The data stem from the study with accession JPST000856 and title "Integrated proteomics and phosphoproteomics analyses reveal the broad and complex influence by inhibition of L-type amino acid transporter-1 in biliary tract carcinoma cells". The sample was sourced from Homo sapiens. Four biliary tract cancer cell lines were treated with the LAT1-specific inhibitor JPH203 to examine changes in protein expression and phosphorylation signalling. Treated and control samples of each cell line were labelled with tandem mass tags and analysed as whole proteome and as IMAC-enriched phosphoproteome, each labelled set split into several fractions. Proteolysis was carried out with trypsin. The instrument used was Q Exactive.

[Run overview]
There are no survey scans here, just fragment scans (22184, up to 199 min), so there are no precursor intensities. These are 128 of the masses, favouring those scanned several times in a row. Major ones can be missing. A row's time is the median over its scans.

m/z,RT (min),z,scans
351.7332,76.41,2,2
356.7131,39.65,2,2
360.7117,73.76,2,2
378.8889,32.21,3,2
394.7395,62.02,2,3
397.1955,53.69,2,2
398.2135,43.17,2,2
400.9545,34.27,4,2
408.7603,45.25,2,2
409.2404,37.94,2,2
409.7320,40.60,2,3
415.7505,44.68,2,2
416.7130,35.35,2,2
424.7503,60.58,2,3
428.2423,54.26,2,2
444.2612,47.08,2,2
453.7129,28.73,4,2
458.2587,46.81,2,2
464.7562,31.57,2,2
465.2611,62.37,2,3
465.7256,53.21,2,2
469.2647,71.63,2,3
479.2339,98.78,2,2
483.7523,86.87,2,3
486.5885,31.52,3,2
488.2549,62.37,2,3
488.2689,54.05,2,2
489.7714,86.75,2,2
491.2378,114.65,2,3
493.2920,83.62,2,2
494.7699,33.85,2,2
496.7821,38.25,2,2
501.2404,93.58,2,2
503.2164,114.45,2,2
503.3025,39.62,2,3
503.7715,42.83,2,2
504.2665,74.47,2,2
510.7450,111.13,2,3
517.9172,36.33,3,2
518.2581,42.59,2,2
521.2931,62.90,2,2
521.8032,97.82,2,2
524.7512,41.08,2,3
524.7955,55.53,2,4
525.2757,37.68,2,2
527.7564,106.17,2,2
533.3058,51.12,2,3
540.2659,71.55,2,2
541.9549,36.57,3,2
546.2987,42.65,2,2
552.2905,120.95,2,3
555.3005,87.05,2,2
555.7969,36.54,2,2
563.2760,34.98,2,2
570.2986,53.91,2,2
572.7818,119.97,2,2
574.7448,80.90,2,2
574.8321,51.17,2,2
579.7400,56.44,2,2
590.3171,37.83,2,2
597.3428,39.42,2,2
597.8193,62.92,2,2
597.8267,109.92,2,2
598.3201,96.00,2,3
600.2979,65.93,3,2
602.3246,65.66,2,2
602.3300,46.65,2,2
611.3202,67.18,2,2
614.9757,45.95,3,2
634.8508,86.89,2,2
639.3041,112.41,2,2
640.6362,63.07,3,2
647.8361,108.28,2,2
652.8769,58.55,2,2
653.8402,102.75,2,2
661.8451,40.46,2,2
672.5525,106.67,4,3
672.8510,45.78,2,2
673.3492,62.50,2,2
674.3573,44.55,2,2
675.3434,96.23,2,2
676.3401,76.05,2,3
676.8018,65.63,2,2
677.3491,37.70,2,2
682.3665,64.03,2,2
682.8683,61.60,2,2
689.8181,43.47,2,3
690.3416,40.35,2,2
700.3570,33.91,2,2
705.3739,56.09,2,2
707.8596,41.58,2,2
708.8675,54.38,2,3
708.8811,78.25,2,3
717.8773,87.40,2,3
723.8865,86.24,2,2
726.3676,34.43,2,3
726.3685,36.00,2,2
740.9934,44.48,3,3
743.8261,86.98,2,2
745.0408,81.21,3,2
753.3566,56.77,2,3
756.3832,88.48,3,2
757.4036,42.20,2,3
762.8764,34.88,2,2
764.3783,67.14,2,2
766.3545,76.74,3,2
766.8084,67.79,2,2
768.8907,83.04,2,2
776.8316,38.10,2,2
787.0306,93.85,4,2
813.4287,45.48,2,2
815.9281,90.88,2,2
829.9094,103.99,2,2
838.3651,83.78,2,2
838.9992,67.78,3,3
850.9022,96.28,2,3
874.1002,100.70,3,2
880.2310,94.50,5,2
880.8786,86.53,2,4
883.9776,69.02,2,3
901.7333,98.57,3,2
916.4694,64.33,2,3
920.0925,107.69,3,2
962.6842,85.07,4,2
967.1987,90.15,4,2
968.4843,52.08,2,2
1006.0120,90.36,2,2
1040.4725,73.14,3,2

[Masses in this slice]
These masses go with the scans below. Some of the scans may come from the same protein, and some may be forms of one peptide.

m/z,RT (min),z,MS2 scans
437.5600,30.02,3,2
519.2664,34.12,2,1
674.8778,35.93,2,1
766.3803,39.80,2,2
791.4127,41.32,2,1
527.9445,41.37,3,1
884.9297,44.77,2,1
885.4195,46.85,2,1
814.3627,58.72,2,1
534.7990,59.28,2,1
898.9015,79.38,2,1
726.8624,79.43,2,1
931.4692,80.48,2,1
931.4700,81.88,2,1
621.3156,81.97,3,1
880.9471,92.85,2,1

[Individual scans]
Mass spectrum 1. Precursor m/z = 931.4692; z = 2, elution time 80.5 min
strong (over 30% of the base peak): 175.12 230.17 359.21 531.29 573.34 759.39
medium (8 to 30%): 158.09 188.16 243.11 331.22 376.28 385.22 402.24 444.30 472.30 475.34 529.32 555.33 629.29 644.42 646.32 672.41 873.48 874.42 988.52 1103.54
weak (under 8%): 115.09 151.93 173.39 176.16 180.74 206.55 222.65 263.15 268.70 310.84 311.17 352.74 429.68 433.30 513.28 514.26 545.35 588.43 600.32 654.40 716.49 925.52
Peaks accounted for: y1 = 175.12 | y4 = 402.24 | y5 = 531.29 | y6 = 646.32 | y7 = 759.39 | y8 = 874.42 | b1 = 359.21 | b2 = 472.30 | b3 = 573.34 | b4 = 672.41 | b6 = 873.48 | b7 = 988.52 | b8 = 1103.54 | y1-NH3 = 158.09 | y4-NH3 = 385.22 | y5-H2O = 513.28 | y5-NH3 = 514.26 | y6-NH3 = 629.29 | b3-H2O = 555.33 | b4-H2O = 654.40 | a1 = 331.22 | a2 = 444.30 | a3 = 545.35 | a4 = 644.42 | intact tag = 230.17
Hits:
  [+229.1629]-ELTVSNN[+0.9840]DIN[+0.9840]EAGVR (prob. 0.98)
Protein: Ribonuclease inhibitor (RNH1, P13489)

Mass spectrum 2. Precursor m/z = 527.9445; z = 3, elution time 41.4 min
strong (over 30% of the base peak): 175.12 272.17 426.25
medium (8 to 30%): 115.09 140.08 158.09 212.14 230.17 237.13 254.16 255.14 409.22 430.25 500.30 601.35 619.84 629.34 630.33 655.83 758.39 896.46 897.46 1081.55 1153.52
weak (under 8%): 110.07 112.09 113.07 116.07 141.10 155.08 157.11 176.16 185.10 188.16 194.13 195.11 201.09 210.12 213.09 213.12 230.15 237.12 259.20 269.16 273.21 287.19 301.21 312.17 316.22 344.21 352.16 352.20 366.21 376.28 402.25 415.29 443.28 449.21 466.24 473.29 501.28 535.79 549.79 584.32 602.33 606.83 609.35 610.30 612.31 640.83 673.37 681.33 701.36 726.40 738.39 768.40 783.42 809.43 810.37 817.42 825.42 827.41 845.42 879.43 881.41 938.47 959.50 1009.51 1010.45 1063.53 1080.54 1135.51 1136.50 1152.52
Peaks accounted for: y1 = 175.12 | y2 = 272.17 | b1 = 301.21 | b2 = 430.25 | b3 = 501.28 | b4 = 630.33 | b5 = 701.36 | b6 = 758.39 | b7 = 845.42 | b9²⁺ = 549.79 | b11²⁺ = 655.83 | y1-H2O = 157.11 | y1-NH3 = 158.09 | y2-H2O = 254.16 | y2-NH3 = 255.14 | y4-H2O = 466.24 | y5-NH3²⁺ = 312.17 | y10-H2O = 1063.53 | b4-H2O = 612.31 | b7-H2O = 827.41 | a1 = 273.21 | a2 = 402.25 | a3 = 473.29 | a4 = 602.33 | a5 = 673.37 | a7 = 817.42 | EA internal = 201.09 | PD internal = 213.09 | imm(R-NH3) = 112.09 | intact tag = 230.17
Hits:
  [+229.1629]-AEAEAGSPRPDPR (prob. 0.99)
Protein: Epiplakin (EPPK1, P58107)

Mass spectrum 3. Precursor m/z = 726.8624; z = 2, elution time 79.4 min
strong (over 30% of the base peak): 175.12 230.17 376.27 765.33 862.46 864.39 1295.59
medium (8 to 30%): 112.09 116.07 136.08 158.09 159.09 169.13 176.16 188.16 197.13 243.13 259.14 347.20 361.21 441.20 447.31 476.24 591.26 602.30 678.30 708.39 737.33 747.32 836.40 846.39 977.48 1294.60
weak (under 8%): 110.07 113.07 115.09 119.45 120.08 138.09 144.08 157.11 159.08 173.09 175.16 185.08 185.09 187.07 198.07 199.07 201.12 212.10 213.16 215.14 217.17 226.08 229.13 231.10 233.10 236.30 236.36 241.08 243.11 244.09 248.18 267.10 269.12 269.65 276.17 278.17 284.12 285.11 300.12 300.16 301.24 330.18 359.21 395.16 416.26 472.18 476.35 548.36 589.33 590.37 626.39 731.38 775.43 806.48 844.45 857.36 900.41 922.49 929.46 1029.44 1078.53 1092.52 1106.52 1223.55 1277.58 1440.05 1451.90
Peaks accounted for: y1 = 175.12 | y2 = 276.17 | y3 = 347.20 | y5 = 589.33 | y7 = 775.43 | y8 = 862.46 | y10 = 1092.52 | b1 = 361.21 | b2 = 476.24 | b3 = 591.26 | b4 = 678.30 | b5 = 765.33 | b6 = 864.39 | b7 = 977.48 | b8 = 1106.52 | y1-H2O = 157.11 | y1-NH3 = 158.09 | y2-NH3 = 259.14 | y3-NH3 = 330.18 | y8-H2O = 844.45 | b5-H2O = 747.32 | b6-H2O = 846.39 | a5 = 737.33 | a6 = 836.40 | a8 = 1078.53 | imm(R-NH3) = 112.09 | intact tag = 230.17
Hits:
  [+229.1629]-MDDSSVLEATR (prob. 0.99)
Protein: a variant or close relative of PALM2-AKAP2 fusion protein (PALM2AKAP2, Q9Y2D5)

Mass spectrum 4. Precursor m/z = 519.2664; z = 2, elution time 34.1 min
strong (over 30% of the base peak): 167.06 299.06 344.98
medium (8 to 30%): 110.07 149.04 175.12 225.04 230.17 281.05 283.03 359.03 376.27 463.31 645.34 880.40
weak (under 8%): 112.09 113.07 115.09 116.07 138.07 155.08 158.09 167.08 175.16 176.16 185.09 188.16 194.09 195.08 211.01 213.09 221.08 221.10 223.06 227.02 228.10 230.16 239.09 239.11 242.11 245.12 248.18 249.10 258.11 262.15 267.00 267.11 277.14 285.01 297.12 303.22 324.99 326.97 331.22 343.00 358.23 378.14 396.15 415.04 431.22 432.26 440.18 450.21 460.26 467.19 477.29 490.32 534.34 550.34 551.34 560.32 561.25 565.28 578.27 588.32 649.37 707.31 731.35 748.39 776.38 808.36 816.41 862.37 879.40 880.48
Peaks accounted for: y1 = 175.12 | y2 = 262.15 | y4 = 450.21 | y5 = 578.27 | y6 = 707.31 | b1 = 331.22 | b2 = 460.26 | b3 = 588.32 | b4 = 645.34 | b5 = 776.38 | y1-NH3 = 158.09 | y2-NH3 = 245.12 | y5-NH3 = 561.25 | a1 = 303.22 | a2 = 432.26 | a3 = 560.32 | a5 = 748.39 | imm(R-NH3) = 112.09 | intact tag = 230.17
Hits:
  [+229.1629]-TEQGMSR (prob. 0.90)
Protein: Serine/threonine-protein kinase TAO1 (TAOK1, Q7L7X3)

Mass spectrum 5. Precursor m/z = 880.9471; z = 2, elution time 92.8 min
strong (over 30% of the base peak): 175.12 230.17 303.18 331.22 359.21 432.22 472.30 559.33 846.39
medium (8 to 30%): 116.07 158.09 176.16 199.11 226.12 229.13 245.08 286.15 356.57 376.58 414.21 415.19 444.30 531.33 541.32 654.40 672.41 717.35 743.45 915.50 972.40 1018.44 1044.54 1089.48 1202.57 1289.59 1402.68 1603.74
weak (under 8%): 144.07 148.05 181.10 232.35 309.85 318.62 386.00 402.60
Peaks accounted for: y1 = 175.12 | y3 = 303.18 | y4 = 432.22 | y7 = 717.35 | y8 = 846.39 | y10 = 1018.44 | y11 = 1089.48 | y12 = 1202.57 | y13 = 1289.59 | y14 = 1402.68 | b1 = 359.21 | b2 = 472.30 | b3 = 559.33 | b4 = 672.41 | b5 = 743.45 | b7 = 915.50 | b8 = 1044.54 | y1-NH3 = 158.09 | y2-NH3 = 229.13 | y3-NH3 = 286.15 | y4-H2O = 414.21 | y4-NH3 = 415.19 | b3-H2O = 541.32 | b4-H2O = 654.40 | a1 = 331.22 | a2 = 444.30 | a3 = 531.33 | N[+0.9840]E internal = 245.08 | intact tag = 230.17
Hits:
  [+229.1629]-ELSLAGN[+0.9840]ELGDEGAR (prob. 0.99)
Protein: Ribonuclease inhibitor (RNH1, P13489)

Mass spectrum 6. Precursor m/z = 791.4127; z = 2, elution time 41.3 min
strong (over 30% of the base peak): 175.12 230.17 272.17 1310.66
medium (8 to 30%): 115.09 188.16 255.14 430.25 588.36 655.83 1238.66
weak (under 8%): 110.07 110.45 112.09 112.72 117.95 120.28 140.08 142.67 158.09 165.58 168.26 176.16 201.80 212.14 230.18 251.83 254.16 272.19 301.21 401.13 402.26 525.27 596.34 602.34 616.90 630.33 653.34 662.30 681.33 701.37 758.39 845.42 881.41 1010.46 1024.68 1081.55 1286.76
The same neutral mass as scan 2, at another charge and at about the same time. The peaks in common include scan 2's b2, b4, b5, b6, b7, b11²⁺, y1 and y2.
Peaks accounted for: y1 = 175.12 | y2 = 272.17 | y10 = 1081.55 | b1 = 301.21 | b2 = 430.25 | b4 = 630.33 | b5 = 701.37 | b6 = 758.39 | b7 = 845.42 | b11 = 1310.66 | b11²⁺ = 655.83 | y1-NH3 = 158.09 | y2-H2O = 254.16 | y2-NH3 = 255.14 | a2 = 402.26 | a4 = 602.34 | imm(R-NH3) = 112.09 | intact tag = 230.17
Hits:
  [+229.1629]-AEAEAGSPRPDPR (prob. 0.99)
Protein: Epiplakin (EPPK1, P58107)

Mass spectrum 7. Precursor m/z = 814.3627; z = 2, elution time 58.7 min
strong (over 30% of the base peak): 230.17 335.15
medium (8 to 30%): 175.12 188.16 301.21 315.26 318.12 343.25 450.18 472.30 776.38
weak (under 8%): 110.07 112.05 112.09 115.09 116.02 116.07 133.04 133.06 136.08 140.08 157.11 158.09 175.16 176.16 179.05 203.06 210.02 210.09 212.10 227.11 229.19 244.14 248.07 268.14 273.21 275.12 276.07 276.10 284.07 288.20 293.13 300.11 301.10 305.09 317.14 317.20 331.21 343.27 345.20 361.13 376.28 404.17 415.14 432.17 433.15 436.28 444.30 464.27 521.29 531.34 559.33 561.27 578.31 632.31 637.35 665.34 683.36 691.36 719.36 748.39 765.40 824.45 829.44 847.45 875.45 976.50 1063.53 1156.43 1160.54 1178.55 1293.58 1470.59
Peaks accounted for: y1 = 175.12 | y2 = 335.15 | y3 = 450.18 | y10 = 1156.43 | b1 = 343.25 | b2 = 472.30 | b3 = 559.33 | b4 = 719.36 | b5 = 776.38 | b6 = 875.45 | b7 = 976.50 | b8 = 1063.53 | b9 = 1178.55 | b10 = 1293.58 | y1-H2O = 157.11 | y1-NH3 = 158.09 | y2-H2O = 317.14 | y2-NH3 = 318.12 | y3-H2O = 432.17 | y3-NH3 = 433.15 | b9-H2O = 1160.54 | a1 = 315.26 | a2 = 444.30 | a3 = 531.34 | a4 = 691.36 | a5 = 748.39 | a6 = 847.45 | SC[+57.0215] internal = 248.07 | N[+0.9840]C[+57.0215] internal = 276.07 | SC[+57.0215]G internal = 305.09 | imm(R-NH3) = 112.09 | imm(C(cam)) = 133.04 | intact tag = 230.17
Hits:
  [+229.1629]-LESC[+57.0215]GVTSDN[+0.9840]C[+57.0215]R (prob. 0.99)
Protein: Ribonuclease inhibitor (RNH1, P13489)

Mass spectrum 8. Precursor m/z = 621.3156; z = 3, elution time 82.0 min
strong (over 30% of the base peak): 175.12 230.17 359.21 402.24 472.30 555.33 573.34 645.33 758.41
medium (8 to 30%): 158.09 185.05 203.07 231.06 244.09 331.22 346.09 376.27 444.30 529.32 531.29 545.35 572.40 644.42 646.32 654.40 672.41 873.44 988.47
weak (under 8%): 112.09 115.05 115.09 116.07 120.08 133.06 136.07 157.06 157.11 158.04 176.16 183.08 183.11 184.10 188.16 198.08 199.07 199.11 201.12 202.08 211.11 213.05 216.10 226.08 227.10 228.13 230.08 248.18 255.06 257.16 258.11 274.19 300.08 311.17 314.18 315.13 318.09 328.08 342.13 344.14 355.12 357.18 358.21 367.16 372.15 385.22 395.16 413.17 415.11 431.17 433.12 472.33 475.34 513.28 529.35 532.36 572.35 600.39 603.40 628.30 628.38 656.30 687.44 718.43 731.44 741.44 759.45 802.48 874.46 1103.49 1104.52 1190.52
The same neutral mass as scan 1, in a different charge state. A modification may sit on another residue here, which would move the fragments between the two sites. The peaks in common include scan 1's b1, b2, b3, b4, y1, y4 and y5.
Peaks accounted for: y1 = 175.12 | y2 = 274.19 | y4 = 402.24 | y5 = 531.29 | y6 = 645.33 | y7 = 758.41 | y8 = 873.44 | y9 = 988.47 | y10 = 1103.49 | y11 = 1190.52 | b1 = 359.21 | b2 = 472.30 | b3 = 573.34 | b4 = 672.41 | b5 = 759.45 | b6 = 874.46 | b8 = 1104.52 | y1-H2O = 157.11 | y1-NH3 = 158.09 | y2-NH3 = 257.16 | y3-NH3 = 314.18 | y4-NH3 = 385.22 | y5-H2O = 513.28 | y6-NH3 = 628.30 | b3-H2O = 555.33 | b4-H2O = 654.40 | b5-H2O = 741.44 | a1 = 331.22 | a2 = 444.30 | a3 = 545.35 | a4 = 644.42 | a5 = 731.44 | TV-H2O internal = 183.11 | SN[+0.9840]-H2O internal = 185.05 | TV internal = 201.12 | SN[+0.9840] internal = 203.07 | NE-CO internal = 216.10 | NE-H2O internal = 226.08 | IN internal = 228.13 | N[+0.9840]N[+0.9840] internal = 231.06 | NE internal = 244.09 | EAG internal = 258.11 | SN[+0.9840]N[+0.9840]-H2O internal = 300.08 | NEA internal = 315.13 | SN[+0.9840]N[+0.9840] internal = 318.09 | N[+0.9840]DI internal = 344.14 | N[+0.9840]N[+0.9840]D internal = 346.09 | INE internal = 357.18 | NEAG internal = 372.15 | SN[+0.9840]N[+0.9840]D internal = 433.12 | imm(R-NH3) = 112.09 | intact tag = 230.17
Hits:
  [+229.1629]-ELTVSN[+0.9840]N[+0.9840]DINEAGVR (prob. 0.99)
Protein: Ribonuclease inhibitor (RNH1, P13489)

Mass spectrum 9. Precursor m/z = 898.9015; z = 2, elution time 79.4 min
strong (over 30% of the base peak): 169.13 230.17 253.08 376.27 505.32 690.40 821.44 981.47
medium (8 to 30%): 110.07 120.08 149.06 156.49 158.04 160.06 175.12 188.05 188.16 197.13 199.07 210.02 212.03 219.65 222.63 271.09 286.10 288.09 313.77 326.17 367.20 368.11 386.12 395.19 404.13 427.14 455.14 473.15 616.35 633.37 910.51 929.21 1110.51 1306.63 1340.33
Peaks accounted for: none
Hits: not identified

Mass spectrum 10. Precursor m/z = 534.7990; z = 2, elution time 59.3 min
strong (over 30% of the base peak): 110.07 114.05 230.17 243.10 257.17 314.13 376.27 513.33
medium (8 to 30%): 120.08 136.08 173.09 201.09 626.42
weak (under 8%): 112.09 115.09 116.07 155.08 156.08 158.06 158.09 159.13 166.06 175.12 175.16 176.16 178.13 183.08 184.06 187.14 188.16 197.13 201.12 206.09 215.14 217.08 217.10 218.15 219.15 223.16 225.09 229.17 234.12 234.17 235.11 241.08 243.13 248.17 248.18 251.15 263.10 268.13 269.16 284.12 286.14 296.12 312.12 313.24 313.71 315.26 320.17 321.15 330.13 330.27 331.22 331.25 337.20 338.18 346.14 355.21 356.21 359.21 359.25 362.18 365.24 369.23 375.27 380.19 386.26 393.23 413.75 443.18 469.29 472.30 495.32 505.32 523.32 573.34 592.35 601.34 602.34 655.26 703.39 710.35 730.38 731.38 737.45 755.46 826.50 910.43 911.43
Peaks accounted for: y1 = 376.27 | y2 = 513.33 | y3 = 626.42 | y4 = 755.46 | y5 = 826.50 | y5²⁺ = 413.75 | b1 = 114.05 | b2 = 243.10 | b3 = 314.13 | b4 = 443.18 | y1-NH3 = 359.25 | y2-H2O = 495.32 | y4-H2O = 737.45 | y4-H2O²⁺ = 369.23 | b2-H2O = 225.09 | b3-H2O = 296.12 | a3 = 286.14 | EA-CO internal = 173.09 | EA-H2O internal = 183.08 | EA internal = 201.09 | EL-CO internal = 215.14 | LH-CO internal = 223.16 | EL internal = 243.13 | LH internal = 251.15 | EAE-H2O internal = 312.12 | EAE internal = 330.13 | ELH-H2O internal = 362.18 | ELH internal = 380.19 | imm(H) = 110.07 | intact tag = 230.17
Hits:
  [+42.0106]-AEAELHK[+229.1629] (prob. 0.90)
  [+42.0106]-AEAEIHK[+229.1629] (prob. 0.05)
These differ only by I and L, which have the same mass.
Protein: PALM2-AKAP2 fusion protein (PALM2AKAP2, Q9Y2D5)

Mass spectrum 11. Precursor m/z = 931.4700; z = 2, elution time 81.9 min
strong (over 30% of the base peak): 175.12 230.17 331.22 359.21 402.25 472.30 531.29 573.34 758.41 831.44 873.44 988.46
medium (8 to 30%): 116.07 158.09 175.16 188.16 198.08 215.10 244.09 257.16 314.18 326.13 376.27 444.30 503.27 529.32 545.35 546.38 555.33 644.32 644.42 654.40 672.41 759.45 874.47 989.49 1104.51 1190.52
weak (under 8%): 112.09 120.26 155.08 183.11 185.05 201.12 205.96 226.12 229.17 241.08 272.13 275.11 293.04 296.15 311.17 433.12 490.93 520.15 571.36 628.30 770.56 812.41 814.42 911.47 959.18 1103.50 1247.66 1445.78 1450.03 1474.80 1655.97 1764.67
Same neutral mass as scan 8, in a different charge state and at about the same time. Recurring here: scan 8's y1, y4, y5, y7, y8, y9, y10 and y11.
Peaks accounted for: y1 = 175.12 | y4 = 402.25 | y5 = 531.29 | y7 = 758.41 | y8 = 873.44 | y9 = 988.46 | y10 = 1103.50 | y11 = 1190.52 | b1 = 359.21 | b2 = 472.30 | b3 = 573.34 | b4 = 672.41 | b5 = 759.45 | b6 = 874.47 | b7 = 989.49 | b8 = 1104.51 | y1-NH3 = 158.09 | y2-NH3 = 257.16 | y3-NH3 = 314.18 | y6-NH3 = 628.30 | b3-H2O = 555.33 | b4-H2O = 654.40 | a1 = 331.22 | a2 = 444.30 | a3 = 545.35 | a4 = 644.42 | TV-H2O internal = 183.11 | TV internal = 201.12 | NE internal = 244.09 | SN[+0.9840]N[+0.9840]D internal = 433.12 | imm(R-NH3) = 112.09 | intact tag = 230.17
Hits:
  [+229.1629]-ELTVSN[+0.9840]N[+0.9840]DINEAGVR (prob. 0.99)
Protein: Ribonuclease inhibitor (RNH1, P13489)

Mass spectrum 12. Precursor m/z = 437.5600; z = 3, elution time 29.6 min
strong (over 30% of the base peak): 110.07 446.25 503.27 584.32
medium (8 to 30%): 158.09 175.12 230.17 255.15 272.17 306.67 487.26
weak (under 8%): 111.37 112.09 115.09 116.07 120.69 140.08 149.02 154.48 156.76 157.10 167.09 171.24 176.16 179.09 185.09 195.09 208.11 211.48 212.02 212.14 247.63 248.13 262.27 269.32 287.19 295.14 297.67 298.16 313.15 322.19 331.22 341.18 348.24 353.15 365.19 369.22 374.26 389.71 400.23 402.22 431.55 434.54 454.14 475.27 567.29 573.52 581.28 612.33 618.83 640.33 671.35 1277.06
Peaks accounted for: y1 = 175.12 | y2 = 272.17 | y3 = 400.23 | y4 = 487.26 | y5 = 584.32 | y6 = 671.35 | b1 = 331.22 | b2 = 446.25 | b3 = 503.27 | b4 = 640.33 | y1-NH3 = 158.09 | y2-NH3 = 255.15 | y5-NH3 = 567.29 | a3 = 475.27 | a4 = 612.33 | parent-H2O³⁺ = 431.55 | SP-CO internal = 157.10 | GH-CO internal = 167.09 | SP internal = 185.09 | GH internal = 195.09 | PSQ-H2O internal = 295.14 | PSQ internal = 313.15 | imm(H) = 110.07 | imm(R-NH3) = 112.09 | intact tag = 230.17
Hits:
  [+229.1629]-TN[+0.9840]GHSPSQPR (prob. 0.99)
Protein: PALM2-AKAP2 fusion protein (PALM2AKAP2, Q9Y2D5)

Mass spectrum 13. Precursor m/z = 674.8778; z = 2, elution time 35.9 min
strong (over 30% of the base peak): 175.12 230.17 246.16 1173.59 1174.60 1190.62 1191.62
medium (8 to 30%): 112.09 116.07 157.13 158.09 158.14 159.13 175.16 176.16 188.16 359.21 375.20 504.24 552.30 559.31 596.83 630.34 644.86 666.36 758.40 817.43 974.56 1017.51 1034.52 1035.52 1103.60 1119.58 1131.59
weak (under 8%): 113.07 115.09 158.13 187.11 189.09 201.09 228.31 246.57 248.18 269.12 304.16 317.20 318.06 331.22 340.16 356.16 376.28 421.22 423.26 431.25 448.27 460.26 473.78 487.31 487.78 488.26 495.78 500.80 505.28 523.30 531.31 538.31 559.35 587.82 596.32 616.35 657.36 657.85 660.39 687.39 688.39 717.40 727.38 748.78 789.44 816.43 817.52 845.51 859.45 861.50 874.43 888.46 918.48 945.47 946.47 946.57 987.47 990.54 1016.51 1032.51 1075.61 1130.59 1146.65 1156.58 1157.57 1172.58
Peaks accounted for: y1 = 175.12 | y2 = 246.16 | y3 = 375.20 | y4 = 504.24 | y5 = 861.50 | y5²⁺ = 431.25 | y6 = 990.54 | y6²⁺ = 495.78 | b1 = 359.21 | b2 = 488.26 | b3 = 845.51 | b4 = 974.56 | b4²⁺ = 487.78 | b5 = 1103.60 | b5²⁺ = 552.30 | b6²⁺ = 587.82 | y1-NH3 = 158.09 | a1 = 331.22 | a2 = 460.26 | a3 = 817.52 | a4 = 946.57 | a5 = 1075.61 | parent-NH3²⁺ = 666.36 | EK[+229.1629]E internal = 616.35 | K[+229.1629]EEA internal = 687.39 | imm(R-NH3) = 112.09 | intact tag = 230.17
Hits:
  [+229.1629]-EEK[+229.1629]EEAR (prob. 0.99)
Protein: Pre-mRNA-processing factor 40 homolog A (PRPF40A, O75400) (or a close relative)

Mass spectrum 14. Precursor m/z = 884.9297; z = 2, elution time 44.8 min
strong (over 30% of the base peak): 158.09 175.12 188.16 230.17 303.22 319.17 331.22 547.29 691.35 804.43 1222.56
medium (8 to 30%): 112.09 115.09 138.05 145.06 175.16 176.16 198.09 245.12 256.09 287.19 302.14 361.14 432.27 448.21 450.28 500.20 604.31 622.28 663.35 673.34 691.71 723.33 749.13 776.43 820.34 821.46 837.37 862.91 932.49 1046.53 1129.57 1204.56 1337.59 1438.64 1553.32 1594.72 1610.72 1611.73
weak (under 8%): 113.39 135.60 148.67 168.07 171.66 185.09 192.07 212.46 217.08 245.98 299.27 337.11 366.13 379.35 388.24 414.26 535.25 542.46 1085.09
Peaks accounted for: y1 = 175.12 | y3 = 319.17 | y4 = 448.21 | y5 = 535.25 | y6 = 622.28 | y7 = 723.33 | y8 = 837.37 | y12 = 1222.56 | y13 = 1337.59 | y14 = 1438.64 | b1 = 331.22 | b2 = 432.27 | b3 = 547.29 | b4 = 604.31 | b5 = 691.35 | b6 = 804.43 | b7 = 932.49 | b8 = 1046.53 | y1-NH3 = 158.09 | y2-NH3 = 245.12 | y3-NH3 = 302.14 | y8-NH3 = 820.34 | y12-H2O = 1204.56 | b2-H2O = 414.26 | b5-H2O = 673.34 | b9-H2O = 1129.57 | a1 = 303.22 | a5 = 663.35 | a6 = 776.43 | GS internal = 145.06 | TD internal = 217.08 | TDGS internal = 361.14 | imm(R-NH3) = 112.09 | intact tag = 230.17
Hits:
  [+229.1629]-TTDGSLQNTSSEGSR (prob. 0.99)
Protein: Isoform 1 of Fragile X messenger ribonucleoprotein 1 (FMR1, Q06787-2)

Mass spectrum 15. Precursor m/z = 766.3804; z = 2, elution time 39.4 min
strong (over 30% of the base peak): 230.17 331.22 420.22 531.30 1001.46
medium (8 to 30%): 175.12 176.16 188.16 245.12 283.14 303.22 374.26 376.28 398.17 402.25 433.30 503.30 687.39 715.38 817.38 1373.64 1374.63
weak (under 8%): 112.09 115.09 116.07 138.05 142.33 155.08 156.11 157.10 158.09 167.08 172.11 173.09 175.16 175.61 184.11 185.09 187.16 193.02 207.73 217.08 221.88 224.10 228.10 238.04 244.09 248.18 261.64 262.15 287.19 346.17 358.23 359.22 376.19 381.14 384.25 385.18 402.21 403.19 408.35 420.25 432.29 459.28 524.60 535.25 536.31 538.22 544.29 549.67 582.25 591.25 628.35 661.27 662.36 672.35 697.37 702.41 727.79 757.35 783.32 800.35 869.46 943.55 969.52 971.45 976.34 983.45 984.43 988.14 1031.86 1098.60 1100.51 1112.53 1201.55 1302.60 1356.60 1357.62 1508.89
Peaks accounted for: y1 = 175.12 | y2 = 262.15 | y4 = 420.22 | y5 = 535.25 | y8 = 817.38 | y10 = 1001.46 | y12 = 1201.55 | b1 = 331.22 | b2 = 402.25 | b3 = 531.30 | b4 = 628.35 | b5 = 715.38 | b7 = 869.46 | b9 = 1112.53 | y1-NH3 = 158.09 | y2-NH3 = 245.12 | y3-NH3 = 346.17 | y4-H2O = 402.21 | y4-NH3 = 403.19 | y8-NH3 = 800.35 | y10-H2O = 983.45 | y10-NH3 = 984.43 | b2-H2O = 384.25 | b5-H2O = 697.37 | a1 = 303.22 | a2 = 374.26 | a3 = 503.30 | a5 = 687.39 | PG internal = 155.08 | PS-CO internal = 157.10 | PS-H2O internal = 167.08 | PS internal = 185.09 | QD internal = 244.09 | PGQ internal = 283.14 | PGQD internal = 398.17 | PSPGQD internal = 582.25 | imm(R-NH3) = 112.09 | intact tag = 230.17
Hits:
  [+229.1629]-TAEPSPGQDGTSR (prob. 0.99)
Protein: PALM2-AKAP2 fusion protein (PALM2AKAP2, Q9Y2D5)

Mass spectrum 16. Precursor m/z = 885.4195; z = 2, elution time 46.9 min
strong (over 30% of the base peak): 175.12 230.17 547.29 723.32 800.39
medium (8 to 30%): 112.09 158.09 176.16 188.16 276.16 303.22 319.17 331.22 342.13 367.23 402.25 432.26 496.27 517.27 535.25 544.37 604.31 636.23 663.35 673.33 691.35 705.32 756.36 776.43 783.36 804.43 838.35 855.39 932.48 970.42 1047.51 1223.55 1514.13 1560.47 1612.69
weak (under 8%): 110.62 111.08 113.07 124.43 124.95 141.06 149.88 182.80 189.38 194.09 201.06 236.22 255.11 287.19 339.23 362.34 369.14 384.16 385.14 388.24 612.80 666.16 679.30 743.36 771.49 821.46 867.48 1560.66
Relative to scan 14, this peptide measures about 0.98 Da heavier. Recurring here: that scan's b4, b5, b6, b7, y1, y3, y5 and y7. Shifted by that mass: that scan's b8 to 1047.51, y8 to 838.35, y12 to 1223.55.
Peaks accounted for: y1 = 175.12 | y3 = 319.17 | y5 = 535.25 | y7 = 723.32 | y8 = 838.35 | y12 = 1223.55 | b1 = 331.22 | b2 = 432.26 | b3 = 547.29 | b4 = 604.31 | b5 = 691.35 | b6 = 804.43 | b7 = 932.48 | b8 = 1047.51 | y1-NH3 = 158.09 | y7-H2O = 705.32 | b5-H2O = 673.33 | a1 = 303.22 | a5 = 663.35 | a6 = 776.43 | imm(R-NH3) = 112.09 | intact tag = 230.17
Hits:
  [+229.1629]-TTDGSLQN[+0.9840]TSSEGSR (prob. 0.99)
Protein: Isoform 1 of Fragile X messenger ribonucleoprotein 1 (FMR1, Q06787-2)

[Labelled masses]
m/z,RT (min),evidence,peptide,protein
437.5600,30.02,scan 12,[+229.1629]-TN[+0.9840]GHSPSQPR,PALM2AKAP2
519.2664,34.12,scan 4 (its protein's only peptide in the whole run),[+229.1629]-TEQGMSR,TAOK1 (rests on one peptide)
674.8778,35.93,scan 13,[+229.1629]-EEK[+229.1629]EEAR,PRPF40A (or a close relative)
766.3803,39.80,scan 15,[+229.1629]-TAEPSPGQDGTSR,PALM2AKAP2
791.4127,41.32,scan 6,[+229.1629]-AEAEAGSPRPDPR,EPPK1
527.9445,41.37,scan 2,[+229.1629]-AEAEAGSPRPDPR,EPPK1
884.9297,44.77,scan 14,[+229.1629]-TTDGSLQNTSSEGSR,FMR1
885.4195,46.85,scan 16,[+229.1629]-TTDGSLQN[+0.9840]TSSEGSR,FMR1
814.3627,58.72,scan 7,[+229.1629]-LESC[+57.0215]GVTSDN[+0.9840]C[+57.0215]R,RNH1
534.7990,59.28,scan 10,[+42.0106]-AEAELHK[+229.1629],PALM2AKAP2
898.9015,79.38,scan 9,unknown,-
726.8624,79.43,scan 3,[+229.1629]-MDDSSVLEATR,a variant or close relative of PALM2AKAP2
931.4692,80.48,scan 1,[+229.1629]-ELTVSNN[+0.9840]DIN[+0.9840]EAGVR,RNH1
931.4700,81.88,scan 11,[+229.1629]-ELTVSN[+0.9840]N[+0.9840]DINEAGVR,RNH1
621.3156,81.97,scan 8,[+229.1629]-ELTVSN[+0.9840]N[+0.9840]DINEAGVR,RNH1
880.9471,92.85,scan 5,[+229.1629]-ELSLAGN[+0.9840]ELGDEGAR,RNH1

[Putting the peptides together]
- Scans 1, 5, 7, 8 and 11: 3 peptides of Ribonuclease inhibitor (RNH1, P13489). These scans cover residues 174-188, 206-217 and 288-302 of its 461 residues.
- Scans 3, 10, 12 and 15: 4 peptides of PALM2-AKAP2 fusion protein (PALM2AKAP2, Q9Y2D5) or of its close relatives.